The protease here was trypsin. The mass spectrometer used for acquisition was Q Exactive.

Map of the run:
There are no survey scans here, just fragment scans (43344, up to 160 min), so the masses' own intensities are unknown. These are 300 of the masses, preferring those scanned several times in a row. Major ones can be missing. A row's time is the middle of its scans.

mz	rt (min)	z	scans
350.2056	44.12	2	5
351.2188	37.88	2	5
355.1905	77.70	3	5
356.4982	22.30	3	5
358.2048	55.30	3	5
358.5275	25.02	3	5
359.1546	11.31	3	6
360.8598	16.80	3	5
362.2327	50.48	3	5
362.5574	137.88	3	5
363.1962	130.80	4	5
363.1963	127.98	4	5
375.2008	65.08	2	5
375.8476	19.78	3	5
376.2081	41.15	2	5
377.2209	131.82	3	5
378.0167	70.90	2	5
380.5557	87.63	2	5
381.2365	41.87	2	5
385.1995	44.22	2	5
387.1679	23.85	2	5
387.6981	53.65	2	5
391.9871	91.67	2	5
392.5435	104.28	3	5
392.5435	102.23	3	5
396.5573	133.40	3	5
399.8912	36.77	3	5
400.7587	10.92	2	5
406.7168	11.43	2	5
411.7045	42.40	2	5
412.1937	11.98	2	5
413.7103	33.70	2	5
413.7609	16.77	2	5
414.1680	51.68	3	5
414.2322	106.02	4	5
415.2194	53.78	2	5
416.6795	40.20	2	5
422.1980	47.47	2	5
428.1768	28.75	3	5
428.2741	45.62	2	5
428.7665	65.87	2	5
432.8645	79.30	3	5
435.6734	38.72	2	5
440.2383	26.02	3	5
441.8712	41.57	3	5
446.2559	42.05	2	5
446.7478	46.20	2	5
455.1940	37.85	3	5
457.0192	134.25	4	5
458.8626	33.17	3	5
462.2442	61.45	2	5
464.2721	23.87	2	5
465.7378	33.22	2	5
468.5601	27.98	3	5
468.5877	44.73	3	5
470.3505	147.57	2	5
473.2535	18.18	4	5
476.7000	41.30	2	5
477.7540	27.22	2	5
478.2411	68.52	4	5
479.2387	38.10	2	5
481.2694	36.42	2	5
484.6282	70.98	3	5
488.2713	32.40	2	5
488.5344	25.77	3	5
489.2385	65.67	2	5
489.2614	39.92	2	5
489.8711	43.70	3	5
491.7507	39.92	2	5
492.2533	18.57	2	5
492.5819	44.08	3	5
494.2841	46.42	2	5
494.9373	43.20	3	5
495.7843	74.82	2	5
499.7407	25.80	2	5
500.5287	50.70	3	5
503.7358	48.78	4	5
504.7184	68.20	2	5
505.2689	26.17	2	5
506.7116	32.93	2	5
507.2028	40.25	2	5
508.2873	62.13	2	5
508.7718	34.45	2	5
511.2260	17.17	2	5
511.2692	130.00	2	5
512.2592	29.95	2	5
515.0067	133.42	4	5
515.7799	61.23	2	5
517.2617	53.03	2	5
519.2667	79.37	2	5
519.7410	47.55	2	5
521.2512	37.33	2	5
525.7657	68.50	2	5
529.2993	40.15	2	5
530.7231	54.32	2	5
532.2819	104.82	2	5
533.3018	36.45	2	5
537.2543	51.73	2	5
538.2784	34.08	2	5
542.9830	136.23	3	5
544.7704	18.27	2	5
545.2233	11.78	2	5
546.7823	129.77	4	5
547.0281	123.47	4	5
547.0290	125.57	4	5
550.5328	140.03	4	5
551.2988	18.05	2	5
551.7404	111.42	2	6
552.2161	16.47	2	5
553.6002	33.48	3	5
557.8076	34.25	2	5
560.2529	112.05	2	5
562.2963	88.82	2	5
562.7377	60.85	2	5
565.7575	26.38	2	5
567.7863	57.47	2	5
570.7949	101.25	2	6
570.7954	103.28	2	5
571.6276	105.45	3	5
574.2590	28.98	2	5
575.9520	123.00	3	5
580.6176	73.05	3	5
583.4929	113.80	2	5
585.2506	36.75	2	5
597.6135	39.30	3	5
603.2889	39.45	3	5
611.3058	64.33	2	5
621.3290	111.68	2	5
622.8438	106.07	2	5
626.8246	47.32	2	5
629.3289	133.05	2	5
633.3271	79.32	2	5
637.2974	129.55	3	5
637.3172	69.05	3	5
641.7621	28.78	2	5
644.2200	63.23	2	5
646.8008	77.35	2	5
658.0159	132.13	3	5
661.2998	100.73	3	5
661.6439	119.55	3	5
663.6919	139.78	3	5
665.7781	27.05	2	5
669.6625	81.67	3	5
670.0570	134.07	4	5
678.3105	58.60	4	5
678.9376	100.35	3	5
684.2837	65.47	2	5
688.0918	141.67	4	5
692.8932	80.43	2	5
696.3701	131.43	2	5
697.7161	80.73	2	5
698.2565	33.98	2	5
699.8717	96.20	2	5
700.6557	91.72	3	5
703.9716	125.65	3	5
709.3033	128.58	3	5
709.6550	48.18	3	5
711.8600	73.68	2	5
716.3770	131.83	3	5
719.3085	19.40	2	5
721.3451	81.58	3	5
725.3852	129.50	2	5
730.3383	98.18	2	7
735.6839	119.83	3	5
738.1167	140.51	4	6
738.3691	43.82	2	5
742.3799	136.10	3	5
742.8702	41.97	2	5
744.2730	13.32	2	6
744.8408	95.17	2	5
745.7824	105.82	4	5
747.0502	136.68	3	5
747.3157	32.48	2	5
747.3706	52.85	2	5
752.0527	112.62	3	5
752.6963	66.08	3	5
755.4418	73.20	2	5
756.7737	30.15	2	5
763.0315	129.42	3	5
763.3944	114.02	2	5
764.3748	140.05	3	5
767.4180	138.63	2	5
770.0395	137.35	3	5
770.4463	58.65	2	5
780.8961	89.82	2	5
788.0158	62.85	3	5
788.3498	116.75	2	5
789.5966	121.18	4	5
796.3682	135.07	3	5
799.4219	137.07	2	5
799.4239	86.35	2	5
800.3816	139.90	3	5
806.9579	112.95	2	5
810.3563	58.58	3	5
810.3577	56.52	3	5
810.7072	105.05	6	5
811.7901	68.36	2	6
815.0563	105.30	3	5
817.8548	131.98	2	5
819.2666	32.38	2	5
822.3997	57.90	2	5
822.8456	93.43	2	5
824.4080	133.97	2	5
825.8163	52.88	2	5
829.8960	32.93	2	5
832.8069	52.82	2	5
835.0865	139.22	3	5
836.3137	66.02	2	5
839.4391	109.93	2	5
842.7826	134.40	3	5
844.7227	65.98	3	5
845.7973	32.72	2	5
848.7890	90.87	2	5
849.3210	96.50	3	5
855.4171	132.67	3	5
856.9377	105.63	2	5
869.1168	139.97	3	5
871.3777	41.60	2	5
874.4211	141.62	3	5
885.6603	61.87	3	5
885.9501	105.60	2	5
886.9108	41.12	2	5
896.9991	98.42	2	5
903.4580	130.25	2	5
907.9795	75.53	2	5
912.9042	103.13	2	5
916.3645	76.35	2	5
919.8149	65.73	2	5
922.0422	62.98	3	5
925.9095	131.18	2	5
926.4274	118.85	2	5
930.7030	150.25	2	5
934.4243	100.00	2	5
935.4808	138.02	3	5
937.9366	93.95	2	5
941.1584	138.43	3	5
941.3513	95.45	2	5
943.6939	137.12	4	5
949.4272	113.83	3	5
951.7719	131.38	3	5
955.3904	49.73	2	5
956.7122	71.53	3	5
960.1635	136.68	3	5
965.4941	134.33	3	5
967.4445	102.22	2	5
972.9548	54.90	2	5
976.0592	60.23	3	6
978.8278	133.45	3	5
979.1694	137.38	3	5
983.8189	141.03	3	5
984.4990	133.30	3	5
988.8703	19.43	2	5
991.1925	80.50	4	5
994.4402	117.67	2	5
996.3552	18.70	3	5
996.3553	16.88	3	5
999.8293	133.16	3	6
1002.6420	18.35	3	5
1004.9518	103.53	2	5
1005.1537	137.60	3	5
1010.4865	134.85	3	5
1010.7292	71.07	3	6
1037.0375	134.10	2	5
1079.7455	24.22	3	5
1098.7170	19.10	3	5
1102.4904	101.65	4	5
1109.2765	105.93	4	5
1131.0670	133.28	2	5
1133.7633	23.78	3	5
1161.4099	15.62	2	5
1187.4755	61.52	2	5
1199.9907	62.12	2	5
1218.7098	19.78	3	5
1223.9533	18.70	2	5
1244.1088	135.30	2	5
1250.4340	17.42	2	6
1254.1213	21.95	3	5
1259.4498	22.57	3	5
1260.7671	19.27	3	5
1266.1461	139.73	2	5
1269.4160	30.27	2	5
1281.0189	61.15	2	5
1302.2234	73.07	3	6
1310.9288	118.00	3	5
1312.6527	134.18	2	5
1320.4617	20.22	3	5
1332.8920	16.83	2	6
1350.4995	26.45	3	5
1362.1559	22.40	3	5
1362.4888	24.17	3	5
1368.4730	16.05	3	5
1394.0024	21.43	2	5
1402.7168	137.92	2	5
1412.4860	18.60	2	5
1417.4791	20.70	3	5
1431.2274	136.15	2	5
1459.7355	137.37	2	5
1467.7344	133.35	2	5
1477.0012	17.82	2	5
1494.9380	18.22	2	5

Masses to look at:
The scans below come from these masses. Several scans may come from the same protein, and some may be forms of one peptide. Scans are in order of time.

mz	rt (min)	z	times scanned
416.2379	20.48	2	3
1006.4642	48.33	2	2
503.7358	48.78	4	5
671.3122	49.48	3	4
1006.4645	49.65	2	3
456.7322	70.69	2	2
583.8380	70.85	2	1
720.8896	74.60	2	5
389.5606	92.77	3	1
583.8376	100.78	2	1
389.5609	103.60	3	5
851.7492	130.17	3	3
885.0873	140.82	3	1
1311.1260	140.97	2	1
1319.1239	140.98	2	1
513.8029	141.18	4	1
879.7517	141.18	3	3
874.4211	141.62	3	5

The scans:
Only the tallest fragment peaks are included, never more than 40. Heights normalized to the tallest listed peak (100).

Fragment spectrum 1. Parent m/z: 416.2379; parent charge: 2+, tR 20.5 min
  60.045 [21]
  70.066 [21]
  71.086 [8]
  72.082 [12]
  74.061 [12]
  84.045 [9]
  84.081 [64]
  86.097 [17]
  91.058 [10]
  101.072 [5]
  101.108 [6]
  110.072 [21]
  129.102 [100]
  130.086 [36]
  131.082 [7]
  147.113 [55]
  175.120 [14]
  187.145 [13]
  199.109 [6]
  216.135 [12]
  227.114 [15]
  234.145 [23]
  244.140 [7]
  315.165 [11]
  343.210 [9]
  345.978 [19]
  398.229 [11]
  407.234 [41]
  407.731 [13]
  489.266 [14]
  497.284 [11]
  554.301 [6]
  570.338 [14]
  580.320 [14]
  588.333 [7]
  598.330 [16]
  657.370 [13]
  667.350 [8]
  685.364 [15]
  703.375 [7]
Top candidate: KRSPESK
Conf.: 55%
Not ruled out: none of these (45%)
Interpreted peaks:
147.11	y1
234.15	y2
703.38	y6
598.33	b5
685.36	b6
129.10	y1-H2O
130.09	y1-NH3
216.14	y2-H2O
580.32	b5-H2O
667.35	b6-H2O
101.11	a1
570.34	a5
657.37	a6
407.23	precursor-H2O^2
60.05	S immonium
70.07	P immonium
84.05	E-H2O immonium
84.08	K-NH3 immonium

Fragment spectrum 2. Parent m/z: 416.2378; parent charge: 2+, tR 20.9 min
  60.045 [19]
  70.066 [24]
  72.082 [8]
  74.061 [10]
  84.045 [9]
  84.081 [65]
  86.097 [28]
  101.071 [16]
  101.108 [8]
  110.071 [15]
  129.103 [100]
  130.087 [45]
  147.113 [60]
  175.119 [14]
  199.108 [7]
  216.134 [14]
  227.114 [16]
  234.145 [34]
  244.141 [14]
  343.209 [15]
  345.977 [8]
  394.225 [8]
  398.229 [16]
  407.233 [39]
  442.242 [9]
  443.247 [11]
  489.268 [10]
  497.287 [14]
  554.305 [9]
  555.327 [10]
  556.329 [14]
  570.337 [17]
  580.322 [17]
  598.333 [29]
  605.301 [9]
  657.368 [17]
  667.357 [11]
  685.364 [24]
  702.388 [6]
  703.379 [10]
Top candidate: KDPRTSK
Conf.: 90%
Not ruled out: n/a
Interpreted peaks:
147.11	y1
234.15	y2
703.38	y6
497.29	b4
598.33	b5
685.36	b6
129.10	y1-H2O
130.09	y1-NH3
570.34	y5-H2O
580.32	b5-H2O
667.36	b6-H2O
101.11	a1
216.13	a2
657.37	a6
407.23	precursor-H2O^2
442.24	internal PRTS
60.05	S immonium
70.07	P immonium
74.06	T immonium
84.08	K-NH3 immonium

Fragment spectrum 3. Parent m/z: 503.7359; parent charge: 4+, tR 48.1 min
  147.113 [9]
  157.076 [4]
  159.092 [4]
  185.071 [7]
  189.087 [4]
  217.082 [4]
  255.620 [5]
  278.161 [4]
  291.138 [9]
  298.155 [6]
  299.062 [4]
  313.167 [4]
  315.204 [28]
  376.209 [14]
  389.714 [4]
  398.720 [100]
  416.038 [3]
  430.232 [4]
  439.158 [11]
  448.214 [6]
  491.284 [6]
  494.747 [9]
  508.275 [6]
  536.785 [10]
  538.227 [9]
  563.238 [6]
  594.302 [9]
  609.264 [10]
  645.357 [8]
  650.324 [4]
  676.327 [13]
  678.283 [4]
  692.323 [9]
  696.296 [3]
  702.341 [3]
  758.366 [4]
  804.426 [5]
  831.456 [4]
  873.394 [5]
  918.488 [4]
Top candidate: GDHEVASEDGPSSVSKDPAK
Conf.: 99%
Not ruled out: n/a
Interpreted peaks:
147.11	y1
315.20	y3
430.23	y4
645.36	y6
831.46	y8
918.49	y9
508.28	y10^2
536.79	y11^2
594.30	y12^2
702.34	y14^2
439.16	b4
538.23	b5
609.26	b6
696.30	b7
678.28	b7-H2O

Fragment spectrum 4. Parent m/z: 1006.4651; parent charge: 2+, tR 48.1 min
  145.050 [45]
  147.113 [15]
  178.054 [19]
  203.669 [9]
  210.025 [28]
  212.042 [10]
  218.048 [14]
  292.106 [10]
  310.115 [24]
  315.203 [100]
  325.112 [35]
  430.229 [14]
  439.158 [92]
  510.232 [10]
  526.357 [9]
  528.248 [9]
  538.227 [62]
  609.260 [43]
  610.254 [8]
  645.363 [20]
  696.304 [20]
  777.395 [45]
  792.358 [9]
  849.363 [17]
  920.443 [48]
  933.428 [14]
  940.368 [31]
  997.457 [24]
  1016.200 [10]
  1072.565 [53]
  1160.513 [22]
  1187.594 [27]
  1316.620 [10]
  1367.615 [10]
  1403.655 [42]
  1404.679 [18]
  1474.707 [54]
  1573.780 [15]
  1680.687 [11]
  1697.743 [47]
The same neutral mass as scan 3, at another charge and at about the same time. Shared peaks include that scan's b4, b5, b6, b7, y1, y3, y4 and y6.
Top candidate: GDHEVASEDGPSSVSKDPAK
Conf.: 99%
Not ruled out: n/a
Interpreted peaks:
147.11	y1
315.20	y3
430.23	y4
645.36	y6
1072.57	y11
1187.59	y12
1316.62	y13
1403.66	y14
1474.71	y15
1573.78	y16
920.44	y18^2
310.12	b3
439.16	b4
538.23	b5
609.26	b6
696.30	b7
940.37	b9
1697.74	b17
849.36	b17^2
933.43	b19^2
292.11	b3-H2O
1680.69	b17-NH3
510.23	a5
997.46	precursor-H2O^2

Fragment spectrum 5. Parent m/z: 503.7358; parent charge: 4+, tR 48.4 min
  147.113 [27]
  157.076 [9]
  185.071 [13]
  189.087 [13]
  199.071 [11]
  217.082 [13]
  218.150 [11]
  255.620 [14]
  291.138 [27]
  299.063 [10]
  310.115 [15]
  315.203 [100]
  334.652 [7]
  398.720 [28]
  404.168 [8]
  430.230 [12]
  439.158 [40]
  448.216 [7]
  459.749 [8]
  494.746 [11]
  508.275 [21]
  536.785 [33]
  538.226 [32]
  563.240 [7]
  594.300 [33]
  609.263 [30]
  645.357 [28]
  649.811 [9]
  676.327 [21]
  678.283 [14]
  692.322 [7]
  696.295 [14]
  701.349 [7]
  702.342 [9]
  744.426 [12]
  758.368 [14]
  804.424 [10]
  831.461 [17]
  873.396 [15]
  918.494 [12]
Same precursor as scan 3 and at about the same time. Recurring here: that scan's y4, y6, y8, y9, y10^2, y11^2, y12^2 and y14^2.
Top candidate: GDHEVASEDGPSSVSKDPAK
Conf.: 99%
Not ruled out: n/a
Interpreted peaks:
147.11	y1
218.15	y2
315.20	y3
430.23	y4
645.36	y6
744.43	y7
831.46	y8
918.49	y9
459.75	y9^2
508.28	y10^2
536.79	y11^2
594.30	y12^2
702.34	y14^2
310.12	b3
439.16	b4
538.23	b5
609.26	b6
696.30	b7
649.81	y13-H2O^2
678.28	b7-H2O
404.17	b8-H2O^2
189.09	internal SE-CO
199.07	internal SE-H2O
217.08	internal SE

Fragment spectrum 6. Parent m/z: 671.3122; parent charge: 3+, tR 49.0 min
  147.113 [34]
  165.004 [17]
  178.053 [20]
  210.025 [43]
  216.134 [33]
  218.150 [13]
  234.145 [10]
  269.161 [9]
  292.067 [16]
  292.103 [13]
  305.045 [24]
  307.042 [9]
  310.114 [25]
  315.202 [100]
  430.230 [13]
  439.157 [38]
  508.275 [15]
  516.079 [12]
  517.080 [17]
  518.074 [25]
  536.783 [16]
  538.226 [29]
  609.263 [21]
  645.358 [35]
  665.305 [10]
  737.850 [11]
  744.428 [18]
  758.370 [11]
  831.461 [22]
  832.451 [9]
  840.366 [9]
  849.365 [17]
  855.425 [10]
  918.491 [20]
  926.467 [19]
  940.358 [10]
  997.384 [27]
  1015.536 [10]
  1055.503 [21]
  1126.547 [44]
Same neutral mass as scan 3, in a different charge state. The peaks in common include scan 3's y1, y3, y4, y6, y8, y9, y10^2 and y11^2.
Top candidate: GDHEVASEDGPSSVSKDPAK
Conf.: 99%
Not ruled out: n/a
Interpreted peaks:
147.11	y1
218.15	y2
315.20	y3
430.23	y4
645.36	y6
744.43	y7
831.46	y8
918.49	y9
1015.54	y10
508.28	y10^2
536.78	y11^2
737.85	y15^2
310.11	b3
439.16	b4
538.23	b5
609.26	b6
940.36	b9
997.38	b10
849.37	b17^2
292.10	b3-H2O
840.37	b17-H2O^2
665.31	precursor-H2O^3
216.13	internal SK

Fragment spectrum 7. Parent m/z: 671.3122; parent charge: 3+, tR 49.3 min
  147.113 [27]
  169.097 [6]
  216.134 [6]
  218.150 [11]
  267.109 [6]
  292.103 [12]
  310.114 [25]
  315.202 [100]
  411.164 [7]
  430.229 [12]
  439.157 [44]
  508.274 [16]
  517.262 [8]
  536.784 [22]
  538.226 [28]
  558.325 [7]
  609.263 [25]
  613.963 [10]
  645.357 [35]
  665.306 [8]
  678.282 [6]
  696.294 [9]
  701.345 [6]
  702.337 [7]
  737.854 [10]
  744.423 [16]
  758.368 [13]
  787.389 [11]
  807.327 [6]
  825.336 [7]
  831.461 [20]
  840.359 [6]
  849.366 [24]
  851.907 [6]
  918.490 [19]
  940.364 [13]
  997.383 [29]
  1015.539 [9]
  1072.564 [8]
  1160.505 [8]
Same precursor as scan 6 and at about the same time. The peaks in common include that scan's y6, y7, y8, y9, y10, y10^2, y11^2 and y15^2.
Top candidate: GDHEVASEDGPSSVSKDPAK
Conf.: 99%
Not ruled out: n/a
Interpreted peaks:
147.11	y1
218.15	y2
315.20	y3
430.23	y4
558.33	y5
645.36	y6
744.42	y7
831.46	y8
918.49	y9
1015.54	y10
508.27	y10^2
1072.56	y11
536.78	y11^2
702.34	y14^2
737.85	y15^2
787.39	y16^2
851.91	y17^2
613.96	y18^3
310.11	b3
439.16	b4
538.23	b5
609.26	b6
696.29	b7
825.34	b8
940.36	b9
997.38	b10
849.37	b17^2
292.10	b3-H2O
678.28	b7-H2O
807.33	b8-H2O
840.36	b17-H2O^2
411.16	a4
665.31	precursor-H2O^3
169.10	internal PA
216.13	internal SK
267.11	internal HE

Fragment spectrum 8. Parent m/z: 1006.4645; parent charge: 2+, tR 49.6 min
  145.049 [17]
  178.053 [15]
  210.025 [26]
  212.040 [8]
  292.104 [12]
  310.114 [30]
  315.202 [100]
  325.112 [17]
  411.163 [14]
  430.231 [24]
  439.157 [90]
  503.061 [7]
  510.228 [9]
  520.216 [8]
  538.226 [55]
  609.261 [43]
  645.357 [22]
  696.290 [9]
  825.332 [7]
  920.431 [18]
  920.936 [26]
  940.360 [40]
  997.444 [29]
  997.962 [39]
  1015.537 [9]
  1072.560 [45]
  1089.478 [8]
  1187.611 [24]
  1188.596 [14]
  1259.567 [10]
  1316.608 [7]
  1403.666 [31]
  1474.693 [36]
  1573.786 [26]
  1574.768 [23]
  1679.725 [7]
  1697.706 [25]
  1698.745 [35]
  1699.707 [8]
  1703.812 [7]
Same neutral mass as scan 3, in a different charge state, but 2 min later. Recurring here: scan 3's b4, b5, b6, b7, y3, y4 and y6.
Top candidate: GDHEVASEDGPSSVSKDPAK
Conf.: 99%
Not ruled out: n/a
Interpreted peaks:
315.20	y3
430.23	y4
645.36	y6
1015.54	y10
1072.56	y11
1316.61	y13
1403.67	y14
1474.69	y15
1573.79	y16
920.43	y18^2
310.11	b3
439.16	b4
538.23	b5
609.26	b6
696.29	b7
825.33	b8
940.36	b9
1697.71	b17
292.10	b3-H2O
520.22	b5-H2O
1679.73	b17-H2O
411.16	a4
510.23	a5
997.44	precursor-H2O^2
997.96	precursor-NH3^2
920.94	y18^2+i

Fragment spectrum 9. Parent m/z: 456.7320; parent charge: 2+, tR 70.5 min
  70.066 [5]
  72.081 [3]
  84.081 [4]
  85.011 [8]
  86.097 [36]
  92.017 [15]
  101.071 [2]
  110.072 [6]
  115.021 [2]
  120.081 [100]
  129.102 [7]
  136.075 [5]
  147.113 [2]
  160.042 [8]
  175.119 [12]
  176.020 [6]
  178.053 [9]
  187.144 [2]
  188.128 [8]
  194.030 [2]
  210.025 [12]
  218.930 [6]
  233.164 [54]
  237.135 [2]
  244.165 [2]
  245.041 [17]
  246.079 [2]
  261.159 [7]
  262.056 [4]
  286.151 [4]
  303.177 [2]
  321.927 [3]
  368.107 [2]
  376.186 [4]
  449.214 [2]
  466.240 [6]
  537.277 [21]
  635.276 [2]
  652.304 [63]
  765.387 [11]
Top candidate: FLDAYQR
Conf.: 99%
Not ruled out: n/a
Interpreted peaks:
175.12	y1
303.18	y2
466.24	y3
537.28	y4
652.30	y5
765.39	y6
261.16	b2
376.19	b3
286.15	y2-NH3
449.21	y3-NH3
635.28	y5-NH3
233.16	a2
86.10	L/I immonium
101.07	Q immonium
120.08	F immonium
136.08	Y immonium

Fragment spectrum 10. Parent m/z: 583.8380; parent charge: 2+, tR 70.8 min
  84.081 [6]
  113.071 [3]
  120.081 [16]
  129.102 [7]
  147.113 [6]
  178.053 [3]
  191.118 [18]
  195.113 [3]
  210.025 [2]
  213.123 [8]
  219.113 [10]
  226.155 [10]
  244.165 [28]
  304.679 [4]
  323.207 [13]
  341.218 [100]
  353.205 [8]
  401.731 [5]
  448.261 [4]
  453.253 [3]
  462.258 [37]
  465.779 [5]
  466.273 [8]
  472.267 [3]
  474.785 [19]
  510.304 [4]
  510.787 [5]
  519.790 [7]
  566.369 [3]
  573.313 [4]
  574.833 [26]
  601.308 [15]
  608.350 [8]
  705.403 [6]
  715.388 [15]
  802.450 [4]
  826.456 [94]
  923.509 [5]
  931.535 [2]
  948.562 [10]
Top candidate: FAPREPKPPK
Conf.: 99%
Not ruled out: n/a
Interpreted peaks:
147.11	y1
244.17	y2
341.22	y3
566.37	y5
948.56	y8
474.79	y8^2
510.30	y9^2
219.11	b2
472.27	b4
601.31	b5
826.46	b7
923.51	b8
462.26	b8^2
510.79	b9^2
129.10	y1-H2O
226.16	y2-H2O
323.21	y3-H2O
931.54	y8-NH3
465.78	y8-H2O^2
466.27	y8-NH3^2
453.25	b8-H2O^2
191.12	a2
573.31	a5
574.83	precursor-H2O^2
195.11	internal PP
608.35	internal PREPK
705.40	internal PREPKP
84.08	K-NH3 immonium
120.08	F immonium

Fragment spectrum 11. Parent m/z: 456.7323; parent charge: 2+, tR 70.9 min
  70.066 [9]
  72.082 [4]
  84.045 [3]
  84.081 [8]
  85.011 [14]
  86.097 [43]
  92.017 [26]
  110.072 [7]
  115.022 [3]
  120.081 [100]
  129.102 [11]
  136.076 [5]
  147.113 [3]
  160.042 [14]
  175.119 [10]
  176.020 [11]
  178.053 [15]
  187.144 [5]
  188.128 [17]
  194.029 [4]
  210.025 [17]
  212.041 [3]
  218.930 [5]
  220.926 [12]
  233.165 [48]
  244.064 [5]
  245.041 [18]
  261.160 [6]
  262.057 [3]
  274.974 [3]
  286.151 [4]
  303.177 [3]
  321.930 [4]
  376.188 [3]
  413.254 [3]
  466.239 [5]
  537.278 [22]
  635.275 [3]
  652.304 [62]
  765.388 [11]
The same precursor as scan 9 and at about the same time. Recurring here: scan 9's b2, b3, y1, y2, y3, y4, y5 and y6.
Top candidate: FLDAYQR
Conf.: 99%
Not ruled out: n/a
Interpreted peaks:
175.12	y1
303.18	y2
466.24	y3
537.28	y4
652.30	y5
765.39	y6
261.16	b2
376.19	b3
286.15	y2-NH3
635.28	y5-NH3
233.17	a2
84.05	Q-NH3 immonium
86.10	L/I immonium
120.08	F immonium
136.08	Y immonium

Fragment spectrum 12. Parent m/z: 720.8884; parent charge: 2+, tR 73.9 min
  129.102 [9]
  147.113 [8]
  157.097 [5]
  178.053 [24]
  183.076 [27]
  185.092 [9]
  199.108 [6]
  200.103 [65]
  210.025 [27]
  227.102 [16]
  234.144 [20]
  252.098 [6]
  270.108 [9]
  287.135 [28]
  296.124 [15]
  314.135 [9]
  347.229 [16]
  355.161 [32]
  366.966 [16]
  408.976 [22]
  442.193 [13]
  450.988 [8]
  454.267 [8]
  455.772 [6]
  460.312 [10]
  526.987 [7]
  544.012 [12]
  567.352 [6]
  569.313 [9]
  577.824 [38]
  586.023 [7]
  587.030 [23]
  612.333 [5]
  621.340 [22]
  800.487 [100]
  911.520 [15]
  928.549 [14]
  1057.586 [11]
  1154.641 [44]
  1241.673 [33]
Top candidate: AQSPEQPGSVILSK
Conf.: 99%
Not ruled out: n/a
Interpreted peaks:
147.11	y1
234.14	y2
347.23	y3
460.31	y4
800.49	y8
928.55	y9
1057.59	y10
1154.64	y11
577.82	y11^2
1241.67	y12
621.34	y12^2
200.10	b2
287.14	b3
129.10	y1-H2O
911.52	y9-NH3
455.77	y9-H2O^2
569.31	y11-NH3^2
612.33	y12-H2O^2
183.08	b2-NH3
270.11	b3-NH3
157.10	internal SP-CO
185.09	internal SP
199.11	internal PE-CO
227.10	internal PE
296.12	internal SPE-H2O
314.14	internal SPE
355.16	internal PEQ
442.19	internal QSPE
454.27	internal PGSVI
567.35	internal PGSVIL

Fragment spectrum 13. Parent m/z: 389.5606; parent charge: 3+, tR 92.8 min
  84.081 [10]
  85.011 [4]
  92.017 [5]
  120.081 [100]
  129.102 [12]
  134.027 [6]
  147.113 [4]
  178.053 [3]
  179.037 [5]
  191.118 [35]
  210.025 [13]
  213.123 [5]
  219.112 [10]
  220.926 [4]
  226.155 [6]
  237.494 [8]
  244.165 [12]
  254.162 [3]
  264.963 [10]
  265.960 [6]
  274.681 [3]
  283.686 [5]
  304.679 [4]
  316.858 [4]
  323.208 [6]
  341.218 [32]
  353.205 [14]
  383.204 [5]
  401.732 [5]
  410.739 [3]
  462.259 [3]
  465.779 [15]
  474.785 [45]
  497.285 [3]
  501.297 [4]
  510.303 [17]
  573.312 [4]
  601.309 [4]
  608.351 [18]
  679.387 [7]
The same neutral mass as scan 10, at another charge, but 22 min later. Recurring here: that scan's b2, b5, b8^2, y1, y2, y3, y8^2 and y9^2.
Top candidate: FAPREPKPPK
Conf.: 99%
Not ruled out: n/a
Interpreted peaks:
147.11	y1
244.17	y2
341.22	y3
283.69	y5^2
474.79	y8^2
316.86	y8^3
510.30	y9^2
219.11	b2
601.31	b5
462.26	b8^2
129.10	y1-H2O
226.16	y2-H2O
323.21	y3-H2O
465.78	y8-H2O^2
501.30	y9-H2O^2
191.12	a2
573.31	a5
254.16	internal PR
383.20	internal PRE
608.35	internal PREPK
84.08	K-NH3 immonium
120.08	F immonium

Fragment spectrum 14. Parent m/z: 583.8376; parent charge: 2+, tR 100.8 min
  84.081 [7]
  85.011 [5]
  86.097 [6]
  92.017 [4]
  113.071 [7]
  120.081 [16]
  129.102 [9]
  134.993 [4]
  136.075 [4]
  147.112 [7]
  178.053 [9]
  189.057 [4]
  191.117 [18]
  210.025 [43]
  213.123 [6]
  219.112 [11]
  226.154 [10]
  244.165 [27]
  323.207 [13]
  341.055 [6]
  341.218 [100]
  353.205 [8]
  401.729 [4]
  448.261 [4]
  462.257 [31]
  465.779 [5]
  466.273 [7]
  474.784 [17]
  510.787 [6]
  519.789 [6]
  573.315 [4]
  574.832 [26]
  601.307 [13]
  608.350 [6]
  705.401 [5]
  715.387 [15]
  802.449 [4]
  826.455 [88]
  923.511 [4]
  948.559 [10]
The same neutral mass as scan 13, in a different charge state, but 8 min later. Shared peaks include scan 13's b2, b5, b8^2, y1, y2, y3 and y8^2.
Top candidate: FAPREPKPPK
Conf.: 99%
Not ruled out: n/a
Interpreted peaks:
147.11	y1
244.17	y2
341.22	y3
948.56	y8
474.78	y8^2
219.11	b2
601.31	b5
826.46	b7
923.51	b8
462.26	b8^2
510.79	b9^2
129.10	y1-H2O
226.15	y2-H2O
323.21	y3-H2O
465.78	y8-H2O^2
466.27	y8-NH3^2
191.12	a2
573.32	a5
574.83	precursor-H2O^2
608.35	internal PREPK
705.40	internal PREPKP
84.08	K-NH3 immonium
120.08	F immonium

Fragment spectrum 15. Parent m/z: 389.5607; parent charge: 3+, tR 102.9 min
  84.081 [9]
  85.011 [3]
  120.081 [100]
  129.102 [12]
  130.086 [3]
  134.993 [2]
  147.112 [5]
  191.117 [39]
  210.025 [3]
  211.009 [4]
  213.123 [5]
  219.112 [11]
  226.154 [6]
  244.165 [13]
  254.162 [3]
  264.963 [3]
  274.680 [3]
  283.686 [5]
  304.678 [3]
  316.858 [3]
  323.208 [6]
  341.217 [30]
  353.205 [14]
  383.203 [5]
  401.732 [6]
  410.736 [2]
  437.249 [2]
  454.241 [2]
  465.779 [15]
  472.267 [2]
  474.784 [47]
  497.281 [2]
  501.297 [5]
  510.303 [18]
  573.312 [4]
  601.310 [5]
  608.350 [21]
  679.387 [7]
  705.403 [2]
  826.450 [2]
The same precursor as scan 13, but 10 min later. The peaks in common include that scan's b5, y1, y2, y3, y5^2, y8^2, y8^3 and y9^2.
Top candidate: FAPREPKPPK
Conf.: 99%
Not ruled out: n/a
Interpreted peaks:
147.11	y1
244.17	y2
341.22	y3
283.69	y5^2
474.78	y8^2
316.86	y8^3
510.30	y9^2
219.11	b2
472.27	b4
601.31	b5
826.45	b7
129.10	y1-H2O
130.09	y1-NH3
226.15	y2-H2O
323.21	y3-H2O
465.78	y8-H2O^2
501.30	y9-H2O^2
191.12	a2
573.31	a5
254.16	internal PR
383.20	internal PRE
454.24	internal APRE
608.35	internal PREPK
705.40	internal PREPKP
84.08	K-NH3 immonium
120.08	F immonium

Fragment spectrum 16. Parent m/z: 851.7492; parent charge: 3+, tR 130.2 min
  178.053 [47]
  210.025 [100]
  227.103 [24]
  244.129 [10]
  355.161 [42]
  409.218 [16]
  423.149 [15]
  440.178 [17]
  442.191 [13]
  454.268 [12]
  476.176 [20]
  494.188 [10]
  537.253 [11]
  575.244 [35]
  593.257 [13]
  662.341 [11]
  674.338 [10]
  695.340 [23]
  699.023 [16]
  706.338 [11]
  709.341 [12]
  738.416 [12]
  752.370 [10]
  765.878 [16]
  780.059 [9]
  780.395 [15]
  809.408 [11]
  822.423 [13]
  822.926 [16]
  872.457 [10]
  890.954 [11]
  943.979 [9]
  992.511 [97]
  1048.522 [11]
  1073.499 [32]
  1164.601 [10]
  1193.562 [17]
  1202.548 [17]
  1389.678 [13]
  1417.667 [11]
Top candidate: QSPEQPGSVILSKEPSHEVDFSR
Conf.: 90%
Not ruled out: n/a
Interpreted peaks:
409.22	y3
1073.50	y9
537.25	y9^2
1202.55	y10
1417.67	y12
709.34	y12^2
765.88	y13^2
822.42	y14^2
943.98	y17^2
992.51	y18^2
780.06	y21^3
442.19	b4
593.26	y10-NH3^2
780.40	b15-H2O^2
244.13	internal GSV
355.16	internal PEQ
454.27	internal PGSVI
822.93	y14^2+i

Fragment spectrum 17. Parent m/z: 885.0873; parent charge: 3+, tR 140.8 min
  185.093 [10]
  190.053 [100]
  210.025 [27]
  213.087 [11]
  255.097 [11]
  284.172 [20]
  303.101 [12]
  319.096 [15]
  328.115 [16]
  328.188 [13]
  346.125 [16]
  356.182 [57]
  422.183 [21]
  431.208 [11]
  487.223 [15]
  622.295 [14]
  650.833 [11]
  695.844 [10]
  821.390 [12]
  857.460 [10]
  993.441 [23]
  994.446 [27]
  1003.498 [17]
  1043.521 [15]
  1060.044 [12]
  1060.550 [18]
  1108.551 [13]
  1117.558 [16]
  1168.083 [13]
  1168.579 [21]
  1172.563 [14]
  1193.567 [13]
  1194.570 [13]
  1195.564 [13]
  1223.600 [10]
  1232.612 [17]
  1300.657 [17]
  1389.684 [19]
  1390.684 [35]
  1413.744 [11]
Top candidate: (ac)-M(ox)ETDLNDYTVIKEGEAEILM(ox)HK
Conf.: 99%
Not ruled out: n/a
Interpreted peaks:
284.17	y2
431.21	y3
857.46	y7
1043.52	y9
1172.56	y10
1300.66	y11
650.83	y11^2
1413.74	y12
1003.50	y17^2
1060.04	y18^2
1117.56	y19^2
1168.08	y20^2
1232.61	y21^2
190.05	b1
319.10	b2
1108.55	y19-H2O^2
1223.60	y21-H2O^2
255.10	b2-CH4SO
328.12	internal ETD-H2O
346.13	internal ETD
1060.55	y18^2+i
1168.58	y20^2+i

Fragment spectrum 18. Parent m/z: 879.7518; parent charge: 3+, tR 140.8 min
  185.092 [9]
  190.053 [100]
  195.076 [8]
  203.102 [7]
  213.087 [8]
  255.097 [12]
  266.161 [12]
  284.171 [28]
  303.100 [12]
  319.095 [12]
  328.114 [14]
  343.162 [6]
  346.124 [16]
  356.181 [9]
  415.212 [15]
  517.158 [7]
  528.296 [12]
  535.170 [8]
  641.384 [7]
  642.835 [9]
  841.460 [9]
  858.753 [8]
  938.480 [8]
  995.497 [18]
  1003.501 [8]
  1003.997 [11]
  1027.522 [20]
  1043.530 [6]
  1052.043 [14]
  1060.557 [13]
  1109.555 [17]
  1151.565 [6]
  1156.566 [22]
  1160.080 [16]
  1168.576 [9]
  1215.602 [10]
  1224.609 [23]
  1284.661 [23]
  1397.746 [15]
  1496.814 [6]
Against scan 17, this peptide measures about 16.01 Da lighter. Recurring here: that scan's b1, b2 and y2. Moved by the same mass: that scan's y3 to 415.21, y7 to 841.46, y9 to 1027.52, y10 to 1156.57, y11 to 1284.66.
Top candidate: (ac)-M(ox)ETDLNDYTVIKEGEAEILMHK
Conf.: 99%
Not ruled out: n/a
Interpreted peaks:
284.17	y2
415.21	y3
528.30	y4
641.38	y5
841.46	y7
1027.52	y9
1156.57	y10
1284.66	y11
642.84	y11^2
1397.75	y12
1496.81	y13
938.48	y16^2
995.50	y17^2
1052.04	y18^2
1109.56	y19^2
1160.08	y20^2
1224.61	y21^2
190.05	b1
319.10	b2
535.17	b4
266.16	y2-H2O
1043.53	y18-NH3^2
1151.57	y20-NH3^2
1215.60	y21-H2O^2
255.10	b2-CH4SO
517.16	b4-H2O
328.11	internal ETD-H2O
343.16	internal DLN
346.12	internal ETD

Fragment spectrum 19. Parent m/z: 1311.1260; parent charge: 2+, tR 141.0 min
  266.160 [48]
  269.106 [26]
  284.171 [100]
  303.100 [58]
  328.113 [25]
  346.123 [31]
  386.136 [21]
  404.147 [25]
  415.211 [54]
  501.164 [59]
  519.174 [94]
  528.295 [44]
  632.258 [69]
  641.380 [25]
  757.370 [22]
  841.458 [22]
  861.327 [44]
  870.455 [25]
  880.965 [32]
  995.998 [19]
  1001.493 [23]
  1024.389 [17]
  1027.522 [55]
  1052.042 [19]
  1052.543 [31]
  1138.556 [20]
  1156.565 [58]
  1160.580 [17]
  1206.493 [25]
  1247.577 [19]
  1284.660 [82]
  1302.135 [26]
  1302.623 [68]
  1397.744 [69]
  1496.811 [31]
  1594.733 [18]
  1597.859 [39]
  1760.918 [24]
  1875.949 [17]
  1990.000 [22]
Against scan 18, this peptide measures about 16.00 Da lighter. Recurring here: that scan's y5, y7, y9, y10, y11, y12, y13 and y18^2. Moved by the same mass: that scan's b2 to 303.10, b4 to 519.17.
Top candidate: (ac)-METDLNDYTVIKEGEAEILMHK
Conf.: 99%
Not ruled out: n/a
Interpreted peaks:
284.17	y2
415.21	y3
528.30	y4
641.38	y5
841.46	y7
1027.52	y9
1156.57	y10
1284.66	y11
1397.74	y12
1496.81	y13
1597.86	y14
1760.92	y15
880.97	y15^2
1875.95	y16
1990.00	y17
1052.04	y18^2
303.10	b2
404.15	b3
519.17	b4
632.26	b5
861.33	b7
1024.39	b8
1594.73	b13
266.16	y2-H2O
1138.56	y10-H2O
386.14	b3-H2O
501.16	b4-H2O
1206.49	b10-H2O
1302.62	precursor-NH3^2
269.11	internal MH
328.11	internal ETD-H2O
346.12	internal ETD
1052.54	y18^2+i

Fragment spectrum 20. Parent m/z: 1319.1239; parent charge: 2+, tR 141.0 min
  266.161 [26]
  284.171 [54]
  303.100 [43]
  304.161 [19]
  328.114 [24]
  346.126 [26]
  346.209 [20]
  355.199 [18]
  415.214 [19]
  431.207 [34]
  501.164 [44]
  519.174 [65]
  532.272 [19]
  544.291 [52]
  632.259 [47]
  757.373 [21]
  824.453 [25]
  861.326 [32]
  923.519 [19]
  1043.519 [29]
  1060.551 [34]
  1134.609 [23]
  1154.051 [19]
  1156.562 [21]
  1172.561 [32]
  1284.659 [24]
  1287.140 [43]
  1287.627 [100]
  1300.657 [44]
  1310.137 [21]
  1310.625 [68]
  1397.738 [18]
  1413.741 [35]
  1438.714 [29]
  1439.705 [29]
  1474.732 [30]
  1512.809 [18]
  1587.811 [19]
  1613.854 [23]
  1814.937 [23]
Compared with scan 17, the neutral mass is about 16.01 Da lighter. The peaks in common include scan 17's y2, y3, y9, y10, y11 and y12.
Top candidate: (ac)-METDLNDYTVIKEGEAEILM(ox)HK
Conf.: 99%
Not ruled out: n/a
Interpreted peaks:
284.17	y2
431.21	y3
544.29	y4
1043.52	y9
1172.56	y10
1300.66	y11
1413.74	y12
1512.81	y13
1613.85	y14
303.10	b2
519.17	b4
632.26	b5
861.33	b7
266.16	y2-H2O
501.16	b4-H2O
328.11	internal ETD-H2O
346.13	internal ETD

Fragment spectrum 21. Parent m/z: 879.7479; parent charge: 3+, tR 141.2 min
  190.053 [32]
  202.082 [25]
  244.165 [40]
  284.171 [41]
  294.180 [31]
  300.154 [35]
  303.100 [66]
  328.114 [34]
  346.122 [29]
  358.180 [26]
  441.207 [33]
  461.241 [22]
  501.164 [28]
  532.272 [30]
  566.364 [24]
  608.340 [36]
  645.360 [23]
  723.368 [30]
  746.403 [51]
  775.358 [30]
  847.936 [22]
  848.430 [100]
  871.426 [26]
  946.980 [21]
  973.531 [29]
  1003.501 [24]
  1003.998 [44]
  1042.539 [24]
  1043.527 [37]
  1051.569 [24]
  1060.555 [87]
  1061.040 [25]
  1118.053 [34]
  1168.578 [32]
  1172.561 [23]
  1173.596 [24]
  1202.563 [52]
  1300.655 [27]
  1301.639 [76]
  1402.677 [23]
The same neutral mass as scan 20, in a different charge state and at about the same time. Shared peaks include scan 20's b2, y2, y9, y10 and y11.
Top candidate: (ac)-METDLNDYTVIKEGEAEILM(ox)HK
Conf.: 90%
Not ruled out: n/a
Interpreted peaks:
284.17	y2
1043.53	y9
1172.56	y10
1300.66	y11
1003.50	y17^2
303.10	b2
501.16	b4-H2O
1004.00	y17^2+i

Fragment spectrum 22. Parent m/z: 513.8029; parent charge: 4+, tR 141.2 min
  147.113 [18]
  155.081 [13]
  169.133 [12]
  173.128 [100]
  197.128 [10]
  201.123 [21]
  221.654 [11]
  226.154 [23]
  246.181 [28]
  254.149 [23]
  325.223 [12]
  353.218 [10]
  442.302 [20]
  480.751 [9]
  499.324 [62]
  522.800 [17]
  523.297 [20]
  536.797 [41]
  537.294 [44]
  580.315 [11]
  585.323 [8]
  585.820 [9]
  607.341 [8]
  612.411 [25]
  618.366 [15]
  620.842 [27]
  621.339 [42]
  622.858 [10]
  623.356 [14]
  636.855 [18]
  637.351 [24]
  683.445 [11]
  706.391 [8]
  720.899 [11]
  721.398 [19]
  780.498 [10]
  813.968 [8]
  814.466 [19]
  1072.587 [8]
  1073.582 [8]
Top candidate: SLPKNNSVRYLPAIGPVVK
Conf.: 99%
Not ruled out: n/a
Interpreted peaks:
147.11	y1
246.18	y2
173.13	y3^2
442.30	y4
221.65	y4^2
499.32	y5
612.41	y6
683.45	y7
780.50	y8
813.97	y15^2
201.12	b2
580.32	b10^2
636.86	b11^2
720.90	b13^2
155.08	internal GP
169.13	internal PV-CO
197.13	internal PV
226.15	internal PK
254.15	internal GPV
353.22	internal GPVV
637.35	b11^2+i

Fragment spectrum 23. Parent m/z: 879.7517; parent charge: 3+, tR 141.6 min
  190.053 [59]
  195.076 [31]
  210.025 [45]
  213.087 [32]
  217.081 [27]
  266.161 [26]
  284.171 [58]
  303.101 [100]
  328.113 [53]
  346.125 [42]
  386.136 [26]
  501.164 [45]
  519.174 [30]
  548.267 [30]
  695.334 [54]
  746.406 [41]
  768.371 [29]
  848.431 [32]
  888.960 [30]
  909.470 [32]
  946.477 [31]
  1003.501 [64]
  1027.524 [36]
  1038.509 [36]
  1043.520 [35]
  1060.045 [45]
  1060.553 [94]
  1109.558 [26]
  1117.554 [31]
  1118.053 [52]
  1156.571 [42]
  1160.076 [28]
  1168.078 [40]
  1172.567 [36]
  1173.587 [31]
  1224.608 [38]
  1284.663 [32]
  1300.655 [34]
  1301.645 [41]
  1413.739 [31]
The same neutral mass as scan 20, in a different charge state. Recurring here: that scan's b2, b4, y2, y9, y10, y11 and y12.
Top candidate: (ac)-METDLNDYTVIKEGEAEILM(ox)HK
Conf.: 99%
Not ruled out: n/a
Interpreted peaks:
284.17	y2
1043.52	y9
1172.57	y10
1300.66	y11
1413.74	y12
888.96	y15^2
946.48	y16^2
1003.50	y17^2
1060.05	y18^2
1117.55	y19^2
1168.08	y20^2
303.10	b2
519.17	b4
266.16	y2-H2O
386.14	b3-H2O
501.16	b4-H2O
328.11	internal ETD-H2O
346.13	internal ETD
1060.55	y18^2+i
1118.05	y19^2+i

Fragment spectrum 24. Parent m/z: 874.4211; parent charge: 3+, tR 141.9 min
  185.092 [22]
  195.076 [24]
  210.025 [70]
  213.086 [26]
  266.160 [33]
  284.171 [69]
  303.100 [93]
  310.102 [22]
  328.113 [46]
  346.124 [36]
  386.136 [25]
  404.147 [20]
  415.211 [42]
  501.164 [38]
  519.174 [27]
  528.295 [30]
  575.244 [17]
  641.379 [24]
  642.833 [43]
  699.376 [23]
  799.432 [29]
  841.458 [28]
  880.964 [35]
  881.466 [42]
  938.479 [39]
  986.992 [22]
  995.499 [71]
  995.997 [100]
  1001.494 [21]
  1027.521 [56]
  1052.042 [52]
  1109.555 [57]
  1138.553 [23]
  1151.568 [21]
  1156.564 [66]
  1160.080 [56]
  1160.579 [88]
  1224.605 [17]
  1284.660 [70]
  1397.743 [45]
Same neutral mass as scan 19, at another charge. The peaks in common include scan 19's y5, y7, y9, y10, y11, y12, y15^2 and y18^2.
Top candidate: (ac)-METDLNDYTVIKEGEAEILMHK
Conf.: 99%
Not ruled out: n/a
Interpreted peaks:
284.17	y2
415.21	y3
528.30	y4
641.38	y5
841.46	y7
1027.52	y9
1156.56	y10
1284.66	y11
642.83	y11^2
1397.74	y12
699.38	y12^2
799.43	y14^2
880.96	y15^2
938.48	y16^2
995.50	y17^2
1052.04	y18^2
1109.56	y19^2
1160.08	y20^2
1224.61	y21^2
303.10	b2
404.15	b3
519.17	b4
266.16	y2-H2O
1138.55	y10-H2O
986.99	y17-NH3^2
1151.57	y20-NH3^2
386.14	b3-H2O
501.16	b4-H2O
328.11	internal ETD-H2O
346.12	internal ETD
881.47	y15^2+i
996.00	y17^2+i
1160.58	y20^2+i

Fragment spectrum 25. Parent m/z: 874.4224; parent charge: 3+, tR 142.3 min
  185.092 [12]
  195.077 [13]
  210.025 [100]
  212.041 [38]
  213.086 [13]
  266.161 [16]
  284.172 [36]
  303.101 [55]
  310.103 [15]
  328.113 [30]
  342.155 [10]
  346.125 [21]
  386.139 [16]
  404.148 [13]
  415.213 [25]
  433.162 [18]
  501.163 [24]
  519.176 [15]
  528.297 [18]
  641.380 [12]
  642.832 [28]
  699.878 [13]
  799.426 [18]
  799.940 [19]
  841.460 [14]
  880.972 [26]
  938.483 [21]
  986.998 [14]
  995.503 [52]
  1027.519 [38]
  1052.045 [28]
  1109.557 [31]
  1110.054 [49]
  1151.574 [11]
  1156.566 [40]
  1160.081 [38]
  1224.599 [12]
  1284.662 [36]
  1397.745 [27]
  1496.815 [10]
Same precursor as scan 24 and at about the same time. Shared peaks include scan 24's y12, y15^2, y16^2, y17^2, y18^2, y19^2, y20^2 and y21^2.
Top candidate: (ac)-METDLNDYTVIKEGEAEILMHK
Conf.: 99%
Not ruled out: n/a
Interpreted peaks:
284.17	y2
415.21	y3
528.30	y4
641.38	y5
841.46	y7
1027.52	y9
1156.57	y10
1284.66	y11
642.83	y11^2
1397.75	y12
1496.82	y13
880.97	y15^2
938.48	y16^2
995.50	y17^2
1052.05	y18^2
1109.56	y19^2
1160.08	y20^2
1224.60	y21^2
303.10	b2
404.15	b3
519.18	b4
266.16	y2-H2O
1151.57	y20-NH3^2
386.14	b3-H2O
501.16	b4-H2O
328.11	internal ETD-H2O
346.13	internal ETD
1110.05	y19^2+i

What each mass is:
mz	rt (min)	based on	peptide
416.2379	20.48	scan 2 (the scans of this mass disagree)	KDPRTSK
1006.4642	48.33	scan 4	GDHEVASEDGPSSVSKDPAK
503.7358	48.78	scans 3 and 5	GDHEVASEDGPSSVSKDPAK
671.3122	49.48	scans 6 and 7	GDHEVASEDGPSSVSKDPAK
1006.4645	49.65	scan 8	GDHEVASEDGPSSVSKDPAK
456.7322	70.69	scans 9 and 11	FLDAYQR
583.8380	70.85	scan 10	FAPREPKPPK
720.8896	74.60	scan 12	AQSPEQPGSVILSK
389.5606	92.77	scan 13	FAPREPKPPK
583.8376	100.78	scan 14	FAPREPKPPK
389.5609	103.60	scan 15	FAPREPKPPK
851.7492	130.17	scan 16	QSPEQPGSVILSKEPSHEVDFSR
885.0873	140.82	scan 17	(ac)-M(ox)ETDLNDYTVIKEGEAEILM(ox)HK
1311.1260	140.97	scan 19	(ac)-METDLNDYTVIKEGEAEILMHK
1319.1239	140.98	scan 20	(ac)-METDLNDYTVIKEGEAEILM(ox)HK
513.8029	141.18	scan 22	SLPKNNSVRYLPAIGPVVK
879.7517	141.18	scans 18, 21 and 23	(ac)-M(ox)ETDLNDYTVIKEGEAEILMHK
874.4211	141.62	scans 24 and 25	(ac)-METDLNDYTVIKEGEAEILMHK